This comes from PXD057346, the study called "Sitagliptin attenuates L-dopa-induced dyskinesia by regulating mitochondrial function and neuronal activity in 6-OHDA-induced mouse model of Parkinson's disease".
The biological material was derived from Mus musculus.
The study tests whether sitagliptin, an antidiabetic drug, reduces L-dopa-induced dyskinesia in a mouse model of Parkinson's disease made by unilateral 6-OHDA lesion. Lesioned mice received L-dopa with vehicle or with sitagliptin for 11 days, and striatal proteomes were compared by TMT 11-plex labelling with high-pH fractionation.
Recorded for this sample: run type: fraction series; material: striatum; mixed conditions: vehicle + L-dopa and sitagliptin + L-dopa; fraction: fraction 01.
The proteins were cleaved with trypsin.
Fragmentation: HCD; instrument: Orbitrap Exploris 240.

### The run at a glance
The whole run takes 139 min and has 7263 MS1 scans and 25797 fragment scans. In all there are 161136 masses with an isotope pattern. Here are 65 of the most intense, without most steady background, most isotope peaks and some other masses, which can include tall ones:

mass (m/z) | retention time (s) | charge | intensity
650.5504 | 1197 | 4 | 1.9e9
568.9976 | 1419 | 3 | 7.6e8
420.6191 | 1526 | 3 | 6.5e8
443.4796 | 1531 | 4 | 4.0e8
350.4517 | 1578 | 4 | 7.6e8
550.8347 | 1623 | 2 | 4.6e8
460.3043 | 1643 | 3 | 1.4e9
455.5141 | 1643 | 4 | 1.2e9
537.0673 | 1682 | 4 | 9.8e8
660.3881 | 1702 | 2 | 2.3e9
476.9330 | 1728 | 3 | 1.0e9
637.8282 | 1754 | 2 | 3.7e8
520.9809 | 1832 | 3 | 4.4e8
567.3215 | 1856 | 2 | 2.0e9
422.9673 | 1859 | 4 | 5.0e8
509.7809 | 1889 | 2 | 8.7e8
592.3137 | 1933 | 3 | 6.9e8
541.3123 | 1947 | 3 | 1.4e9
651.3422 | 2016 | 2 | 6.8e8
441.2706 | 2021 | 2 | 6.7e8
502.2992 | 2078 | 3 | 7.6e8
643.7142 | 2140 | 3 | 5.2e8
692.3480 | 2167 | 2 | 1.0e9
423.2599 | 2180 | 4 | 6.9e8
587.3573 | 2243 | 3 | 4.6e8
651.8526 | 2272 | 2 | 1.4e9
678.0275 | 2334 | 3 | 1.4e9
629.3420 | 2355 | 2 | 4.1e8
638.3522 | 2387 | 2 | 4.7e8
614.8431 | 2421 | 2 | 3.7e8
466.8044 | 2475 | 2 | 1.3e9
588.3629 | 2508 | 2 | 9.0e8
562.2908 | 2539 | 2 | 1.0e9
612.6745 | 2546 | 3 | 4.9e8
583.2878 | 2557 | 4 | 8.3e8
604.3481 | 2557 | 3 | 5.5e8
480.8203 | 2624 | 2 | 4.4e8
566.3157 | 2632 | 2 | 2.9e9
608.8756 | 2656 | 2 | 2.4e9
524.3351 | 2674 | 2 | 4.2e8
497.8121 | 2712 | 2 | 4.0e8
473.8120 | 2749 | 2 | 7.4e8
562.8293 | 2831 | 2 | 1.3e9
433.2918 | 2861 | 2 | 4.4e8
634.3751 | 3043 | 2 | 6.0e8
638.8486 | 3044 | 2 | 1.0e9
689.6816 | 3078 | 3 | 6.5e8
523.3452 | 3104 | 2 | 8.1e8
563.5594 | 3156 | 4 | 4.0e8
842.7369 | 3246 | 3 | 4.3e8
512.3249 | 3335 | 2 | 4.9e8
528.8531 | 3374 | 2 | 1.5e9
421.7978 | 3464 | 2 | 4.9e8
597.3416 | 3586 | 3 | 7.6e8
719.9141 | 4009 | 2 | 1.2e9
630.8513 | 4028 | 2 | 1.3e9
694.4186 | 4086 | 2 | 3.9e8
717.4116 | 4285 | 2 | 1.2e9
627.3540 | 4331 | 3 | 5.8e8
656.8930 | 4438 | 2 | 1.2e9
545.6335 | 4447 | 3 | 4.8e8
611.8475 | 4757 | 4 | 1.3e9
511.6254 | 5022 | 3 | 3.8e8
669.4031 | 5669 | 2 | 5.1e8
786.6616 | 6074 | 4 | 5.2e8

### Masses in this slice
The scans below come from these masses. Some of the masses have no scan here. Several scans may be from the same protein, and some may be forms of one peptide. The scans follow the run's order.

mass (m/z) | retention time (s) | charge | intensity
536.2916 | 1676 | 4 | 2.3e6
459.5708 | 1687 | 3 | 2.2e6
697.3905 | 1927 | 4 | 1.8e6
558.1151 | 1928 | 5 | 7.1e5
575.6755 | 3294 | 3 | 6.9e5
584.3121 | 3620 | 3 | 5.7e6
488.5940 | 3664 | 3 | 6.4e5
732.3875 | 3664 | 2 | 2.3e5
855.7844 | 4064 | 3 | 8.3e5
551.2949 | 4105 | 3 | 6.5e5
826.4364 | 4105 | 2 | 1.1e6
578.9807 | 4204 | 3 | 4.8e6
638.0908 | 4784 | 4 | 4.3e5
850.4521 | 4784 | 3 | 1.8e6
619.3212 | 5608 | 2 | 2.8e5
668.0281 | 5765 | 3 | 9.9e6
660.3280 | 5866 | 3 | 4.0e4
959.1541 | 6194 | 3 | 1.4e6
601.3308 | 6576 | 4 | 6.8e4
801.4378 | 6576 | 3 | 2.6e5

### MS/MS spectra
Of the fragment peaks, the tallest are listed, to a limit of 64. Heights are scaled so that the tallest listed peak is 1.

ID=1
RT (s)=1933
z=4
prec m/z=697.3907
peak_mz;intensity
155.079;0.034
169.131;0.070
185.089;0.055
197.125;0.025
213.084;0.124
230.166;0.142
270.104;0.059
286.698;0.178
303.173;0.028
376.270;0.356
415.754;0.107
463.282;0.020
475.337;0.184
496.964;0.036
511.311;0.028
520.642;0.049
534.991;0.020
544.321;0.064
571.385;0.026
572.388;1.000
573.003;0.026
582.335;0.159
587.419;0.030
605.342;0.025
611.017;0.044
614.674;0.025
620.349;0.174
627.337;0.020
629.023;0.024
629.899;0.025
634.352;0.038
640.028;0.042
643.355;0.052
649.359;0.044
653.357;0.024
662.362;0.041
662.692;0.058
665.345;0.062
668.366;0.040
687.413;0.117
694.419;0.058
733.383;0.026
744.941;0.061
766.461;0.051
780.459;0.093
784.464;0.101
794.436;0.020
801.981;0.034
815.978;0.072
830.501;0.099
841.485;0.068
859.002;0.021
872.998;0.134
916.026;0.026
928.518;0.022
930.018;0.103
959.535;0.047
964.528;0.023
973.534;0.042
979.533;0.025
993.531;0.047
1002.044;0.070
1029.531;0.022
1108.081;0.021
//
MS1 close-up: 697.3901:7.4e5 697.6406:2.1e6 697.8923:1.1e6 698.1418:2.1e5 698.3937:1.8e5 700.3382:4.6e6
Likeliest peptide: [TMT6plex]-K[TMT6plex]QDAK[TMT6plex]ETAANNSGPDPVK[TMT6plex]
Estimated probability: 0.99
Source protein: MAP7 domain-containing protein 1 (Map7d1, A2AJI0)
What each peak is: 155.079: int(GP) | 169.131: int(PV-CO) | 185.089: int(PD-CO) | 197.125: int(PV) | 213.084: int(PD) | 230.166: intact tag | 270.104: int(GPD) | 286.698: y_3 2+ | 376.270: y_1 | 415.754: b_3 2+ | 463.282: b_6 3+ | 475.337: y_2 | 496.964: b_7 3+ | 520.642: b_8 3+ | 544.321: b_9 3+ | 572.388: y_3 | 582.335: b_10 3+ | 587.419: b_1 | 620.349: b_11 3+ | 629.899: b_5 2+ | 649.359: b_12 3+ | 668.366: b_13 3+ | 687.413: y_4 | 694.419: b_6 2+ | 744.941: b_7 2+ | 766.461: y_5-H2O | 780.459: b_8 2+ | 784.464: y_5 | 815.978: b_9 2+ | 830.501: b_3 | 841.485: y_6 | 872.998: b_10 2+ | 928.518: y_7 | 930.018: b_11 2+ | 964.528: b_12-H2O 2+ | 973.534: b_12 2+ | 993.531: b_13-NH3 2+ | 1002.044: b_13 2+ | 1108.081: b_15 2+

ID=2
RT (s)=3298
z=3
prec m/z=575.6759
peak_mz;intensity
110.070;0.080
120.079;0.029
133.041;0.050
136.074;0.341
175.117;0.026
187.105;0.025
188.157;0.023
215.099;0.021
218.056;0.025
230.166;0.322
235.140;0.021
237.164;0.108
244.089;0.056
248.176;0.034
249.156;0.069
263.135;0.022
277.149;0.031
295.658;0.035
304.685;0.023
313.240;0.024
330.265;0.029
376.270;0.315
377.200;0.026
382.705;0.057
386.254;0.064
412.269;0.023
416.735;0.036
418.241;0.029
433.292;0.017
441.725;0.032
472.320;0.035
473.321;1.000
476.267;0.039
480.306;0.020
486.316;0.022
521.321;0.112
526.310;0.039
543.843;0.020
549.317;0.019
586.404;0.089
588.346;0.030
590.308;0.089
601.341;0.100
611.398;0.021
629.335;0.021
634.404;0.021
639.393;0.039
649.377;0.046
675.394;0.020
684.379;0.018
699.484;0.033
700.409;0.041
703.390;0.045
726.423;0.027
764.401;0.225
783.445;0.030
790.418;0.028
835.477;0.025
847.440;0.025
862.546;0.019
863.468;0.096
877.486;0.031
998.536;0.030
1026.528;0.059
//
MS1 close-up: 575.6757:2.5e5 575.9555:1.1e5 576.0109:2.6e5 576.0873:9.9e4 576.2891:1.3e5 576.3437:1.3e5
Likeliest peptide: YK[TMT6plex]QDVYLLPK[TMT6plex]
Estimated probability: 0.99
Source protein: S-adenosylhomocysteine hydrolase-like protein 1 (Ahcyl1, Q80SW1) (or a close relative)
What each peak is: 136.074: Y immonium | 187.105: int(DV-CO) | 215.099: int(DV) | 230.166: intact tag | 235.140: int(VY-CO) | 237.164: y_2 2+ | 244.089: int(QD) | 249.156: int(YL-CO) | 263.135: int(VY) | 277.149: int(YL) | 376.270: y_1 | 382.705: b_4 2+ | 473.321: y_2 | 486.316: int(K[TMT6plex]Q) | 521.321: b_2 | 586.404: y_3 | 601.341: int(K[TMT6plex]QD) | 649.377: b_3 | 699.484: y_4 | 700.409: int(K[TMT6plex]QDV) | 764.401: b_4 | 835.477: a_5 | 862.546: y_5 | 863.468: b_5 | 998.536: a_6 | 1026.528: b_6

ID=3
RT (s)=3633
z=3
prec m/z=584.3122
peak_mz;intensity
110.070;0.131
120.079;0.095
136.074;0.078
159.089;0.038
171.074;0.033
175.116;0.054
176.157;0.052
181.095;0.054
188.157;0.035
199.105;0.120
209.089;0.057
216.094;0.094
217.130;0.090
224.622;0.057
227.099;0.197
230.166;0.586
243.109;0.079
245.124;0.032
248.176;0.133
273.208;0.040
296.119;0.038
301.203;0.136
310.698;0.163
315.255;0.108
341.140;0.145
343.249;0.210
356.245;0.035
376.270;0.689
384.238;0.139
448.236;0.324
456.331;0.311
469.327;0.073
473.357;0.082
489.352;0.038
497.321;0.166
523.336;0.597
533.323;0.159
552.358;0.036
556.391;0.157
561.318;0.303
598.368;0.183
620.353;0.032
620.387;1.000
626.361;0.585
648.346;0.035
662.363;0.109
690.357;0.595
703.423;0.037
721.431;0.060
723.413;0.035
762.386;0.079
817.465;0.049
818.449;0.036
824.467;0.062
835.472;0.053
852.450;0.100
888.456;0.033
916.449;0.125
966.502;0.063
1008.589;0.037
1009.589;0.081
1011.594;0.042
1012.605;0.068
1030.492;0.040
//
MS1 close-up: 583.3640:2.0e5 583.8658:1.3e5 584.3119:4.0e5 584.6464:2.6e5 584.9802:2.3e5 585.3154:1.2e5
Likeliest peptide: [TMT6plex]-AM[Oxidation]LEPENTPFK[TMT6plex]
Estimated probability: 0.99
Source protein: DmX-like protein 2 (Dmxl2, Q8BPN8)
What each peak is: 120.079: F immonium | 181.095: int(TP-H2O) | 199.105: int(TP) | 209.089: int(EP-H2O) | 216.094: int(NT) | 217.130: int(PF-CO) | 227.099: int(EP) | 230.166: intact tag | 245.124: int(PF) | 273.208: a_1 | 301.203: b_1 | 310.698: y_3 2+ | 341.140: int(PEN) | 376.270: y_1 | 384.238: b_2-CH4SO | 448.236: b_2 | 497.321: b_3-CH4SO | 523.336: y_2 | 533.323: a_3 | 561.318: b_3 | 620.387: y_3 | 626.361: b_4-CH4SO | 662.363: a_4 | 690.357: b_4 | 703.423: y_4-H2O | 721.431: y_4 | 723.413: b_5-CH4SO | 817.465: y_5-H2O | 818.449: y_5-NH3 | 835.472: y_5 | 852.450: b_6-CH4SO | 888.456: a_6 | 916.449: b_6 | 1030.492: b_7

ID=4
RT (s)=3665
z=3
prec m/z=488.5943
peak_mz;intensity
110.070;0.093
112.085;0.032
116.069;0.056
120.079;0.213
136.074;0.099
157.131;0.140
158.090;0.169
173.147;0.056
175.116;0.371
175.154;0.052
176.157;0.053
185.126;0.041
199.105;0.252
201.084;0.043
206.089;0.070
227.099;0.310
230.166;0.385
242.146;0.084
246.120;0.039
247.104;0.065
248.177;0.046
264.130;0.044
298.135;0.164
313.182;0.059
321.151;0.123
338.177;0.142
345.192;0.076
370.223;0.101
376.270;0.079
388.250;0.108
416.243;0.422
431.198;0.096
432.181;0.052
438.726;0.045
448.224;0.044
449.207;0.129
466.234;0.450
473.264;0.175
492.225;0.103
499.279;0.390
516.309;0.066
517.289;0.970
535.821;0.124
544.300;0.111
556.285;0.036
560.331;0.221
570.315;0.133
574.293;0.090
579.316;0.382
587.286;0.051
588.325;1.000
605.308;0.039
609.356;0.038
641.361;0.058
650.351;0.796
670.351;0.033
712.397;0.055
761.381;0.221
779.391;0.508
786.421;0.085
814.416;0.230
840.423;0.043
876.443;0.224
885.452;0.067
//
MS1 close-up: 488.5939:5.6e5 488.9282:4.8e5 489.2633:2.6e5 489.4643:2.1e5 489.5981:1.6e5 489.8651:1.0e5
Likeliest peptide: [TMT6plex]-WTAPEAIQYR
Estimated probability: 0.99
Source protein: Ephrin type-B receptor 2 (Ephb2, P54763) (or a close relative)
What each peak is: 112.085: R-NH3 immonium | 136.074: Y immonium | 157.131: int(AI-CO) | 158.090: y_1-NH3 | 175.116: y_1 | 185.126: int(AI) | 199.105: int(PE-CO) | 201.084: int(EA) | 227.099: int(PE) | 230.166: intact tag | 242.146: int(IQ) | 298.135: int(APE) | 313.182: int(AIQ) | 321.151: y_2-NH3 | 338.177: y_2 | 388.250: a_1 | 416.243: b_1 | 438.726: y_7 2+ | 448.224: y_3-H2O | 449.207: y_3-NH3 | 466.234: y_3 | 499.279: b_2-H2O | 517.289: b_2 | 560.331: a_3 | 570.315: b_3-H2O | 579.316: y_4 | 588.325: b_3 | 650.351: y_5 | 761.381: y_6-H2O | 779.391: y_6 | 786.421: a_5 | 814.416: b_5 | 876.443: y_7 | 885.452: b_6

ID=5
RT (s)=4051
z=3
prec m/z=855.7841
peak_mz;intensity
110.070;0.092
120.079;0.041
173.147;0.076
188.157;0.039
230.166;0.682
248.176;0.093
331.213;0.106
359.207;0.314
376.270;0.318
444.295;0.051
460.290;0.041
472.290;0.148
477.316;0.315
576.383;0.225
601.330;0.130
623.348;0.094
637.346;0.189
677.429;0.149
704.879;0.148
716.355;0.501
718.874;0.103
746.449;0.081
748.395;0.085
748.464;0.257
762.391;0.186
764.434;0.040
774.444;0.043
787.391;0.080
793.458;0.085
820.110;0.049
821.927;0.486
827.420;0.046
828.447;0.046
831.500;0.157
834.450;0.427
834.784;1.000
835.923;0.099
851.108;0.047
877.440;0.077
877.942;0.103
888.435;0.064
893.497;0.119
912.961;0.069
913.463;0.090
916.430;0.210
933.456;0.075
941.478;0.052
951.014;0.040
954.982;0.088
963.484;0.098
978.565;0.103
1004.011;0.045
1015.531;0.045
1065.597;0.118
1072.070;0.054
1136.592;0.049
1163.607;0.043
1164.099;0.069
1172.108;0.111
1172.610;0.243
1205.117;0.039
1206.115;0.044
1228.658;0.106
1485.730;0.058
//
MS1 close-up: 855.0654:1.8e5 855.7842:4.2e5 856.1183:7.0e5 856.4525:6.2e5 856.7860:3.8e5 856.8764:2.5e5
Likeliest peptide: [TMT6plex]-EIEDAEK[TMT6plex]YSFM[Oxidation]ATVTK[TMT6plex]
Estimated probability: 0.99
Source protein: S-adenosylhomocysteine hydrolase-like protein 1 (Ahcyl1, Q80SW1)
What each peak is: 120.079: F immonium | 230.166: intact tag | 331.213: a_1 | 359.207: b_1 | 376.270: y_1 | 444.295: a_2 | 460.290: y_2-NH3 | 472.290: b_2 | 477.316: y_2 | 576.383: y_3 | 601.330: b_3 | 637.346: b_7 2+ | 677.429: y_4 | 716.355: b_4 | 718.874: b_8 2+ | 748.464: y_5 | 762.391: b_9 2+ | 787.391: b_5 | 831.500: y_6-CH4SO | 834.450: p-CH4SO 3+ | 834.784: p-CH4SO 3+ isotope | 835.923: b_10 2+ | 888.435: a_6 | 916.430: b_6 | 978.565: y_7-CH4SO | 1065.597: y_8-CH4SO | 1228.658: y_9-CH4SO

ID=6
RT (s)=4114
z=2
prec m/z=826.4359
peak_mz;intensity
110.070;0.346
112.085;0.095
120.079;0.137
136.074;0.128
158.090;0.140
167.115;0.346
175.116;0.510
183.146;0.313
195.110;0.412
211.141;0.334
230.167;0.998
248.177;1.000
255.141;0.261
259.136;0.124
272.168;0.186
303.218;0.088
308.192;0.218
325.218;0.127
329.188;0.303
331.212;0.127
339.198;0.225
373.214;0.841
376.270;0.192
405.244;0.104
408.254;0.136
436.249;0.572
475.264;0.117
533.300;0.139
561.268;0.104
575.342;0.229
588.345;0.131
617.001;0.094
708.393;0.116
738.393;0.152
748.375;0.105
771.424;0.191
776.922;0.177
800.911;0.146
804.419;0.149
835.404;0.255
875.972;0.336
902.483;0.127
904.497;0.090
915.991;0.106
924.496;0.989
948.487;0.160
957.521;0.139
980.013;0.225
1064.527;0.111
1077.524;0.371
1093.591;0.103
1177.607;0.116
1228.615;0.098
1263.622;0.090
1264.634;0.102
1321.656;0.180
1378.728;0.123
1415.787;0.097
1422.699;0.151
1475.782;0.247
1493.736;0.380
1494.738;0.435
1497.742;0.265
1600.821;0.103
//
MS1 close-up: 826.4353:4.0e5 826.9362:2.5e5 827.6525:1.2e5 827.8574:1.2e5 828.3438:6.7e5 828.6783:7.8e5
Likeliest peptide: [TMT6plex]-TGSLC[Carbamidomethyl]SLEVSITR
Estimated probability: 0.99
Source protein: Trafficking protein particle complex subunit 10 (Trappc10, Q3TLI0)
What each peak is: 112.085: R-NH3 immonium | 158.090: y_1-NH3 | 175.116: y_1 | 230.167: intact tag | 259.136: y_2-NH3 | 303.218: a_1 | 331.212: b_1 | 475.264: b_3 | 575.342: y_5 | 588.345: b_4 | 748.375: b_5 | 835.404: b_6 | 904.497: y_8 | 948.487: b_7 | 1064.527: y_9 | 1077.524: b_8 | 1177.607: y_10 | 1263.622: b_10 | 1264.634: y_11 | 1321.656: y_12

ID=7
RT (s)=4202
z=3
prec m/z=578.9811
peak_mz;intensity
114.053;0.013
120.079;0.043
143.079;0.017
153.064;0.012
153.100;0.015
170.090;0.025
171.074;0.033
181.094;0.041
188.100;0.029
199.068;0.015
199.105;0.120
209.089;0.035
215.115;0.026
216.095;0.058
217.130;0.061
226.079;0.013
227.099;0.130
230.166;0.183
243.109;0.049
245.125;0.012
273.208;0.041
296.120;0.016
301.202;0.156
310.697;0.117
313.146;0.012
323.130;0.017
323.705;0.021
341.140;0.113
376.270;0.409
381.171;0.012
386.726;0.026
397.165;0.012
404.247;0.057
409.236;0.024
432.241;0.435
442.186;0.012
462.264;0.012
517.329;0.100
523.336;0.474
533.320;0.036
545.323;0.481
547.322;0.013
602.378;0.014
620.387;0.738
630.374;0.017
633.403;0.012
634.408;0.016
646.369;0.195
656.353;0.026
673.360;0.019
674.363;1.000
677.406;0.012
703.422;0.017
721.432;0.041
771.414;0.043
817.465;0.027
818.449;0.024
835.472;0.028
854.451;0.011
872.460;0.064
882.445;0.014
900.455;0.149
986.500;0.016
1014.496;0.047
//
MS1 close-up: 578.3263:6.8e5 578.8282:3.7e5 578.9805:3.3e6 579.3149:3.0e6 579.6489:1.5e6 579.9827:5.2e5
Relative to scan 3, this peptide measures about 15.99 Da lighter. Shared peaks include scan 3's b_1, y_1, y_2, y_3, y_3 2+, y_4 and y_5. Moved by the same mass: that scan's b_2 to 432.241, b_3 to 545.323, b_4 to 674.363, b_6 to 900.455, b_7 to 1014.496.
Likeliest peptide: [TMT6plex]-AMLEPENTPFK[TMT6plex]
Estimated probability: 0.99
Source protein: DmX-like protein 2 (Dmxl2, Q8BPN8)
What each peak is: 120.079: F immonium | 181.094: int(TP-H2O) | 188.100: int(NT-CO) | 199.105: int(TP) | 209.089: int(EP-H2O) | 216.095: int(NT) | 217.130: int(PF-CO) | 227.099: int(EP) | 230.166: intact tag | 245.125: int(PF) | 273.208: a_1 | 301.202: b_1 | 310.697: y_3 2+ | 313.146: int(NTP) | 323.130: int(PEN-H2O) | 341.140: int(PEN) | 376.270: y_1 | 404.247: a_2 | 409.236: y_5-H2O 2+ | 432.241: b_2 | 442.186: int(PENT) | 517.329: a_3 | 523.336: y_2 | 545.323: b_3 | 602.378: y_3-H2O | 620.387: y_3 | 646.369: a_4 | 656.353: b_4-H2O | 674.363: b_4 | 703.422: y_4-H2O | 721.432: y_4 | 771.414: b_5 | 817.465: y_5-H2O | 818.449: y_5-NH3 | 835.472: y_5 | 872.460: a_6 | 882.445: b_6-H2O | 900.455: b_6 | 986.500: a_7 | 1014.496: b_7

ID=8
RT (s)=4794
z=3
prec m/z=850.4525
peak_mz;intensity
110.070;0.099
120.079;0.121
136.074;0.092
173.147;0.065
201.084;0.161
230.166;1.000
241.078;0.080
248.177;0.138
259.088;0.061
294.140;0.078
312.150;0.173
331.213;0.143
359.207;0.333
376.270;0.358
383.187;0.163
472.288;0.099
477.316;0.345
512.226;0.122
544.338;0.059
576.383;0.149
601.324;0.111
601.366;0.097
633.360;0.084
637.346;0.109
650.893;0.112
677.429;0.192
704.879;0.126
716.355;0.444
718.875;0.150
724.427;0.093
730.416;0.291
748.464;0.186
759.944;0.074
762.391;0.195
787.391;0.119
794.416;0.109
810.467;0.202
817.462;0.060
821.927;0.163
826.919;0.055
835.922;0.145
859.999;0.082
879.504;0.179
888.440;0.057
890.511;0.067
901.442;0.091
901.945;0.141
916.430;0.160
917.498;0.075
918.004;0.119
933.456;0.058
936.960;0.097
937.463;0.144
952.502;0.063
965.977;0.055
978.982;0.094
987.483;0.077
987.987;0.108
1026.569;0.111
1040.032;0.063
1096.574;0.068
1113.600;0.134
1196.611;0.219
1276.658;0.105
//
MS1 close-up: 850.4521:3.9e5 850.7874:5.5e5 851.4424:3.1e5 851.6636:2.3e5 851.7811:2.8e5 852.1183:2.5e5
Relative to scan 5, the neutral mass is about 15.99 Da lighter. Recurring here: that scan's b_8 2+, b_9 2+, b_10 2+, y_1, y_2, y_3, y_4 and y_5.
Likeliest peptide: [TMT6plex]-EIEDAEK[TMT6plex]YSFMATVTK[TMT6plex]
Estimated probability: 0.99
Source protein: S-adenosylhomocysteine hydrolase-like protein 1 (Ahcyl1, Q80SW1)
What each peak is: 120.079: F immonium | 136.074: Y immonium | 201.084: int(AE) | 230.166: intact tag | 331.213: a_1 | 359.207: b_1 | 376.270: y_1 | 472.288: b_2 | 477.316: y_2 | 576.383: y_3 | 601.324: b_3 | 637.346: b_7 2+ | 677.429: y_4 | 716.355: b_4 | 718.875: b_8 2+ | 748.464: y_5 | 762.391: b_9 2+ | 787.391: b_5 | 817.462: y_10 2+ | 826.919: b_10-H2O 2+ | 835.922: b_10 2+ | 879.504: y_6 | 888.440: a_6 | 901.442: b_11 2+ | 901.945: b_11 2+ isotope | 916.430: b_6 | 917.498: y_12 2+ | 918.004: y_12 2+ isotope | 936.960: b_12 2+ | 937.463: b_12 2+ isotope | 987.483: b_13 2+ | 987.987: b_13 2+ isotope | 1026.569: y_7 | 1096.574: y_8-NH3 | 1113.600: y_8 | 1276.658: y_9

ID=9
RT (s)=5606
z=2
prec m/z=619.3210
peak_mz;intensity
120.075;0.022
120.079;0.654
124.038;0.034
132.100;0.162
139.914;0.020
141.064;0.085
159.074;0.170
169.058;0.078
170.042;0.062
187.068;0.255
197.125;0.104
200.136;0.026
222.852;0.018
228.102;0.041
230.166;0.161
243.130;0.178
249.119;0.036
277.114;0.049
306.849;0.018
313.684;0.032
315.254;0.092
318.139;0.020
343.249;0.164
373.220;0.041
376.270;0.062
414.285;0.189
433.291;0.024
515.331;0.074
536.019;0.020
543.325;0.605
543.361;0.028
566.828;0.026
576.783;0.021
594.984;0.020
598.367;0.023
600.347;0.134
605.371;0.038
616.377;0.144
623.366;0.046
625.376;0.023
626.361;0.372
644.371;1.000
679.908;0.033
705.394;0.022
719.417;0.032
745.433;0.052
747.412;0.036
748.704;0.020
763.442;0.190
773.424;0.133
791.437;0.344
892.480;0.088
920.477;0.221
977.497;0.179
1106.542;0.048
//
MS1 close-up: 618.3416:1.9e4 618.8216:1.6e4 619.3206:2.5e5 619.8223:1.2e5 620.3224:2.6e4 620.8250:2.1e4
Likeliest peptide: [TMT6plex]-LAETFEGEL
Estimated probability: 0.99
Source protein: Calcium channel flower homolog (Cacfd1, Q8BG21)
What each peak is: 120.079: F immonium | 132.100: y_1 | 159.074: int(EG-CO) | 169.058: int(EG-H2O) | 187.068: int(EG) | 230.166: intact tag | 243.130: y_2-H2O | 249.119: int(TF) | 277.114: int(FE) | 315.254: a_1 | 343.249: b_1 | 414.285: b_2 | 515.331: a_3 | 543.325: b_3 | 616.377: a_4 | 626.361: b_4-H2O | 644.371: b_4 | 763.442: a_5 | 773.424: b_5-H2O | 791.437: b_5 | 892.480: a_6 | 920.477: b_6 | 977.497: b_7 | 1106.542: b_8

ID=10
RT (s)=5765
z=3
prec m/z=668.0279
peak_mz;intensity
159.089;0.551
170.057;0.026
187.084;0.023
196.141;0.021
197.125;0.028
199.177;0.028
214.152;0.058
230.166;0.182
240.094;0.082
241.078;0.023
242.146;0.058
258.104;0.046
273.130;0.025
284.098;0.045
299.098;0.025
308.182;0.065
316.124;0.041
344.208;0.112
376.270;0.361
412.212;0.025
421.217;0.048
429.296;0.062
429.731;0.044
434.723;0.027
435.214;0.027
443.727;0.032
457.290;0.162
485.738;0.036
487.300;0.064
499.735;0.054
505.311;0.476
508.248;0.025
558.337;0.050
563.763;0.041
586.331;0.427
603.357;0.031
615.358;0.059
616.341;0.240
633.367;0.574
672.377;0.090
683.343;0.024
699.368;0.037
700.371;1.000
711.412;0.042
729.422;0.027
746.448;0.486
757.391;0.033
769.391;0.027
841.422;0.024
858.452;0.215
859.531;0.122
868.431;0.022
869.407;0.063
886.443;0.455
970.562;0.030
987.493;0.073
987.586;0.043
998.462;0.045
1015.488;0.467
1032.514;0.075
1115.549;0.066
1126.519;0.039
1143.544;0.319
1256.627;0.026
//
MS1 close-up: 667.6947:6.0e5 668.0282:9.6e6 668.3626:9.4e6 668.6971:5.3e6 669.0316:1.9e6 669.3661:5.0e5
Likeliest peptide: [TMT6plex]-NLENWEQILQEK[TMT6plex]
Estimated probability: 0.99
Source protein: DmX-like protein 2 (Dmxl2, Q8BPN8)
What each peak is: 159.089: W immonium | 214.152: int(QI-CO) | 230.166: intact tag | 240.094: int(EQ-H2O) | 242.146: int(QI) | 258.104: int(EQ) | 308.182: y_3-H2O 2+ | 316.124: int(WE) | 344.208: b_1 | 376.270: y_1 | 429.296: a_2 | 457.290: b_2 | 487.300: y_2-H2O | 505.311: y_2 | 558.337: a_3 | 586.331: b_3 | 615.358: y_3-H2O | 616.341: y_3-NH3 | 633.367: y_3 | 672.377: a_4 | 683.343: b_4-NH3 | 700.371: b_4 | 729.422: y_4-NH3 | 746.448: y_4 | 858.452: a_5 | 859.531: y_5 | 868.431: b_5-H2O | 886.443: b_5 | 970.562: y_6-NH3 | 987.493: a_6 | 987.586: y_6 | 998.462: b_6-NH3 | 1015.488: b_6 | 1115.549: a_7 | 1126.519: b_7-NH3 | 1143.544: b_7 | 1256.627: b_8

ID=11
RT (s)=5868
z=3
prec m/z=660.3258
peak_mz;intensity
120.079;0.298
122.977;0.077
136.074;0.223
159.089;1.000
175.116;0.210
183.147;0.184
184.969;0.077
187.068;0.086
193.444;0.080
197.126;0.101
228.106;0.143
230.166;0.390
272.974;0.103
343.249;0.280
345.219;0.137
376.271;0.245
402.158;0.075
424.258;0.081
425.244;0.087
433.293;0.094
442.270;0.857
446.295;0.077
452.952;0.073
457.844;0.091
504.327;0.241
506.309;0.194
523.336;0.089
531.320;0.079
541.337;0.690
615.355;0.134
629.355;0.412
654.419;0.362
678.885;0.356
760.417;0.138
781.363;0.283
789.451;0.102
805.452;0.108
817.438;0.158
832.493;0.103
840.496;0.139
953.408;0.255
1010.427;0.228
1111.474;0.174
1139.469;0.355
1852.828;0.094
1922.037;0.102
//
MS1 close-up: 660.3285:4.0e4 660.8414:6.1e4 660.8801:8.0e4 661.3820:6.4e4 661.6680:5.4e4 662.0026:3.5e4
Likeliest peptide: [TMT6plex]-LYC[Carbamidomethyl]N[Deamidated]GDGEWLVPIGR
Estimated probability: 0.99
Source protein: Ephrin type-B receptor 2 (Ephb2, P54763)
What each peak is: 136.074: Y immonium | 159.089: W immonium | 175.116: y_1 | 187.068: int(GE) | 197.126: int(VP) | 230.166: intact tag | 343.249: b_1 | 345.219: y_3 | 424.258: y_4-H2O | 425.244: y_4-NH3 | 442.270: y_4 | 506.309: b_2 | 541.337: y_5 | 654.419: y_6 | 781.363: b_4 | 840.496: y_7 | 953.408: b_6 | 1010.427: b_7 | 1111.474: a_8 | 1139.469: b_8

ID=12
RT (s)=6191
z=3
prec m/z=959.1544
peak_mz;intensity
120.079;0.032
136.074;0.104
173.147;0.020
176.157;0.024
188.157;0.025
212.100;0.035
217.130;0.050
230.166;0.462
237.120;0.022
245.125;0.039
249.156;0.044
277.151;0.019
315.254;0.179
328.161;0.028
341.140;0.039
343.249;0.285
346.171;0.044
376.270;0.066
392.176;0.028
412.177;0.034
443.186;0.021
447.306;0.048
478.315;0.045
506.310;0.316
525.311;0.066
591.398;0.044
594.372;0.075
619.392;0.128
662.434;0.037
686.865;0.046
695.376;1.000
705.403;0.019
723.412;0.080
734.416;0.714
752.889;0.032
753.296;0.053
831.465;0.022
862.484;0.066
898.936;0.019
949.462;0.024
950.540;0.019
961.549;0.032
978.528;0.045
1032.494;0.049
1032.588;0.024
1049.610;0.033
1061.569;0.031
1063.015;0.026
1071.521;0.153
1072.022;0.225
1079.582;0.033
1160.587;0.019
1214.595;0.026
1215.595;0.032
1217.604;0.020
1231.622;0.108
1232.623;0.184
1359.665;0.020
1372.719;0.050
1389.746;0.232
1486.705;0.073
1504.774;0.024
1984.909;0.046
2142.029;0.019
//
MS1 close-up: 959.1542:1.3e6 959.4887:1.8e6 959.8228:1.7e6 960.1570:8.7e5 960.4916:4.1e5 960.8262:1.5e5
Likeliest peptide: [TMT6plex]-IYIDPFTYEDPNEAVREFAK[TMT6plex]
Estimated probability: 0.99
Source protein: Ephrin type-B receptor 2 (Ephb2, P54763) (or a close relative)
What each peak is: 120.079: F immonium | 136.074: Y immonium | 212.100: int(PN) | 217.130: int(PF-CO) | 230.166: intact tag | 245.125: int(PF) | 249.156: int(YI-CO) | 277.151: int(YI) | 315.254: a_1 | 328.161: int(PFT-H2O) | 341.140: int(PNE) | 343.249: b_1 | 346.171: int(PFT) | 376.270: y_1 | 392.176: int(YID) | 412.177: int(FTY) | 447.306: y_2 | 478.315: a_2 | 506.310: b_2 | 525.311: y_7 2+ | 591.398: a_3 | 594.372: y_3 | 619.392: b_3 | 686.865: y_10-NH3 2+ | 695.376: y_10 2+ | 705.403: y_4-H2O | 723.412: y_4 | 734.416: b_4 | 752.889: y_11 2+ | 753.296: int(PFTYED) | 831.465: b_5 | 862.484: y_5-NH3 | 898.936: y_13 2+ | 949.462: y_14 2+ | 950.540: a_6 | 961.549: y_6-NH3 | 978.528: b_6 | 1032.588: y_7-NH3 | 1049.610: y_7 | 1061.569: b_7-H2O | 1063.015: y_16-NH3 2+ | 1071.521: y_16 2+ | 1072.022: y_16 2+ isotope | 1079.582: b_7 | 1372.719: y_10-NH3 | 1389.746: y_10 | 1486.705: b_10 | 1504.774: y_11 | 2142.029: y_16

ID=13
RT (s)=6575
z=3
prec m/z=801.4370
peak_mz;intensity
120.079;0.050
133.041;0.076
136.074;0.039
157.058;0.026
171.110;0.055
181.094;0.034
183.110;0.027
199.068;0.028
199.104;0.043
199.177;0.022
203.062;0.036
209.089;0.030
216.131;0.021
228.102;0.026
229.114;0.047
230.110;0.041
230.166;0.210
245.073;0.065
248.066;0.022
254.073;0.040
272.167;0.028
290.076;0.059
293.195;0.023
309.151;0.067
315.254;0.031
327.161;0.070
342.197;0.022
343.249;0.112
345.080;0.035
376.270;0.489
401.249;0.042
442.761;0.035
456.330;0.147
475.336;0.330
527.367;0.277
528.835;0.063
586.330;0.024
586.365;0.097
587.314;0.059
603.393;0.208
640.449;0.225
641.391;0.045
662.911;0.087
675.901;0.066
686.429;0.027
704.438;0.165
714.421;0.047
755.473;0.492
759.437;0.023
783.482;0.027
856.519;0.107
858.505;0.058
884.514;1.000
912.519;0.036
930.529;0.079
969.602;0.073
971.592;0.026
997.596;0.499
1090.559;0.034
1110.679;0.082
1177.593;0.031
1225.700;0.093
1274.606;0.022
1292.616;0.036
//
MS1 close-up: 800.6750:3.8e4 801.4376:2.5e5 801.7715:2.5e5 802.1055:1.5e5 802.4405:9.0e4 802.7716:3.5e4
Likeliest peptide: [TMT6plex]-LLALDELIDSC[Carbamidomethyl]EPTQVK[TMT6plex]
Estimated probability: 0.99
Source protein: F-box/WD repeat-containing protein 7 (Fbxw7, Q8VBV4)
What each peak is: 133.041: C(cam) immonium | 171.110: int(PT-CO) | 181.094: int(PT-H2O) | 199.104: int(PT) | 203.062: int(DS) | 229.114: int(LD) | 230.110: int(TQ) | 230.166: intact tag | 245.073: int(DE) | 248.066: int(SC[Carbamidomethyl]) | 290.076: int(C[Carbamidomethyl]E) | 309.151: int(PTQ-H2O) | 315.254: a_1 | 327.161: int(PTQ) | 342.197: int(LID) | 343.249: b_1 | 376.270: y_1 | 401.249: y_5 2+ | 456.330: b_2 | 475.336: y_2 | 527.367: b_3 | 586.365: y_3-NH3 | 603.393: y_3 | 640.449: b_4 | 686.429: y_4-H2O | 704.438: y_4 | 755.473: b_5 | 783.482: y_5-H2O | 856.519: a_6 | 884.514: b_6 | 912.519: y_6-H2O | 930.529: y_6 | 969.602: a_7 | 997.596: b_7 | 1090.559: y_7 | 1110.679: b_8 | 1177.593: y_8 | 1225.700: b_9 | 1274.606: y_9-H2O | 1292.616: y_9

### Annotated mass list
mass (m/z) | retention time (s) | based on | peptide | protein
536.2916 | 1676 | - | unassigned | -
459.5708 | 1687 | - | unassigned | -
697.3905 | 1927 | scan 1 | [TMT6plex]-K[TMT6plex]QDAK[TMT6plex]ETAANNSGPDPVK[TMT6plex] | Map7d1
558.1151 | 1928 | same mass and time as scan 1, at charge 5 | [TMT6plex]-K[TMT6plex]QDAK[TMT6plex]ETAANNSGPDPVK[TMT6plex] | Map7d1
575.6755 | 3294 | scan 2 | YK[TMT6plex]QDVYLLPK[TMT6plex] | Ahcyl1 (or a close relative)
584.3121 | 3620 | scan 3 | [TMT6plex]-AM[Oxidation]LEPENTPFK[TMT6plex] | Dmxl2
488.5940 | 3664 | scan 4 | [TMT6plex]-WTAPEAIQYR | Ephb2 (or a close relative)
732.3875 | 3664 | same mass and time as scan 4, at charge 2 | [TMT6plex]-WTAPEAIQYR | Ephb2 (or a close relative)
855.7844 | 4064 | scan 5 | [TMT6plex]-EIEDAEK[TMT6plex]YSFM[Oxidation]ATVTK[TMT6plex] | Ahcyl1
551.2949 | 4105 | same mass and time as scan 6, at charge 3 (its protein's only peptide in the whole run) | [TMT6plex]-TGSLC[Carbamidomethyl]SLEVSITR | Trappc10 (rests on one peptide)
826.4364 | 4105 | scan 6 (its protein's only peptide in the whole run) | [TMT6plex]-TGSLC[Carbamidomethyl]SLEVSITR | Trappc10 (rests on one peptide)
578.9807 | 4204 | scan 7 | [TMT6plex]-AMLEPENTPFK[TMT6plex] | Dmxl2
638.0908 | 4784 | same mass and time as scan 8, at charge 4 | [TMT6plex]-EIEDAEK[TMT6plex]YSFMATVTK[TMT6plex] | Ahcyl1
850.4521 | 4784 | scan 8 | [TMT6plex]-EIEDAEK[TMT6plex]YSFMATVTK[TMT6plex] | Ahcyl1
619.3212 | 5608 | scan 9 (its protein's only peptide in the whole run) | [TMT6plex]-LAETFEGEL | Cacfd1 (rests on one peptide)
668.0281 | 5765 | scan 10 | [TMT6plex]-NLENWEQILQEK[TMT6plex] | Dmxl2
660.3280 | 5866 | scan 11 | [TMT6plex]-LYC[Carbamidomethyl]N[Deamidated]GDGEWLVPIGR | Ephb2
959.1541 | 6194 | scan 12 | [TMT6plex]-IYIDPFTYEDPNEAVREFAK[TMT6plex] | Ephb2 (or a close relative)
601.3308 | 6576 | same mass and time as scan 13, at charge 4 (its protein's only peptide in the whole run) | [TMT6plex]-LLALDELIDSC[Carbamidomethyl]EPTQVK[TMT6plex] | Fbxw7 (rests on one peptide)
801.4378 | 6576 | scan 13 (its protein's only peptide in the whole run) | [TMT6plex]-LLALDELIDSC[Carbamidomethyl]EPTQVK[TMT6plex] | Fbxw7 (rests on one peptide)

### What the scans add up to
- Scans 2, 5 and 8: 2 peptides of S-adenosylhomocysteine hydrolase-like protein 1 (Ahcyl1, Q80SW1). These scans cover residues 21-36 and 477-486 of its 530 residues. 1 of the peptides could also come from a close relative.
- Scans 3, 7 and 10: 2 peptides of DmX-like protein 2 (Dmxl2, Q8BPN8). These scans cover residues 2545-2556 and 2588-2598 of its 3032 residues.
- Scans 4, 11 and 12: 3 peptides of Ephrin type-B receptor 2 (Ephb2, P54763). These scans cover residues 239-253, 595-614 and 792-801 of its 986 residues. 2 of the peptides could also come from a close relative.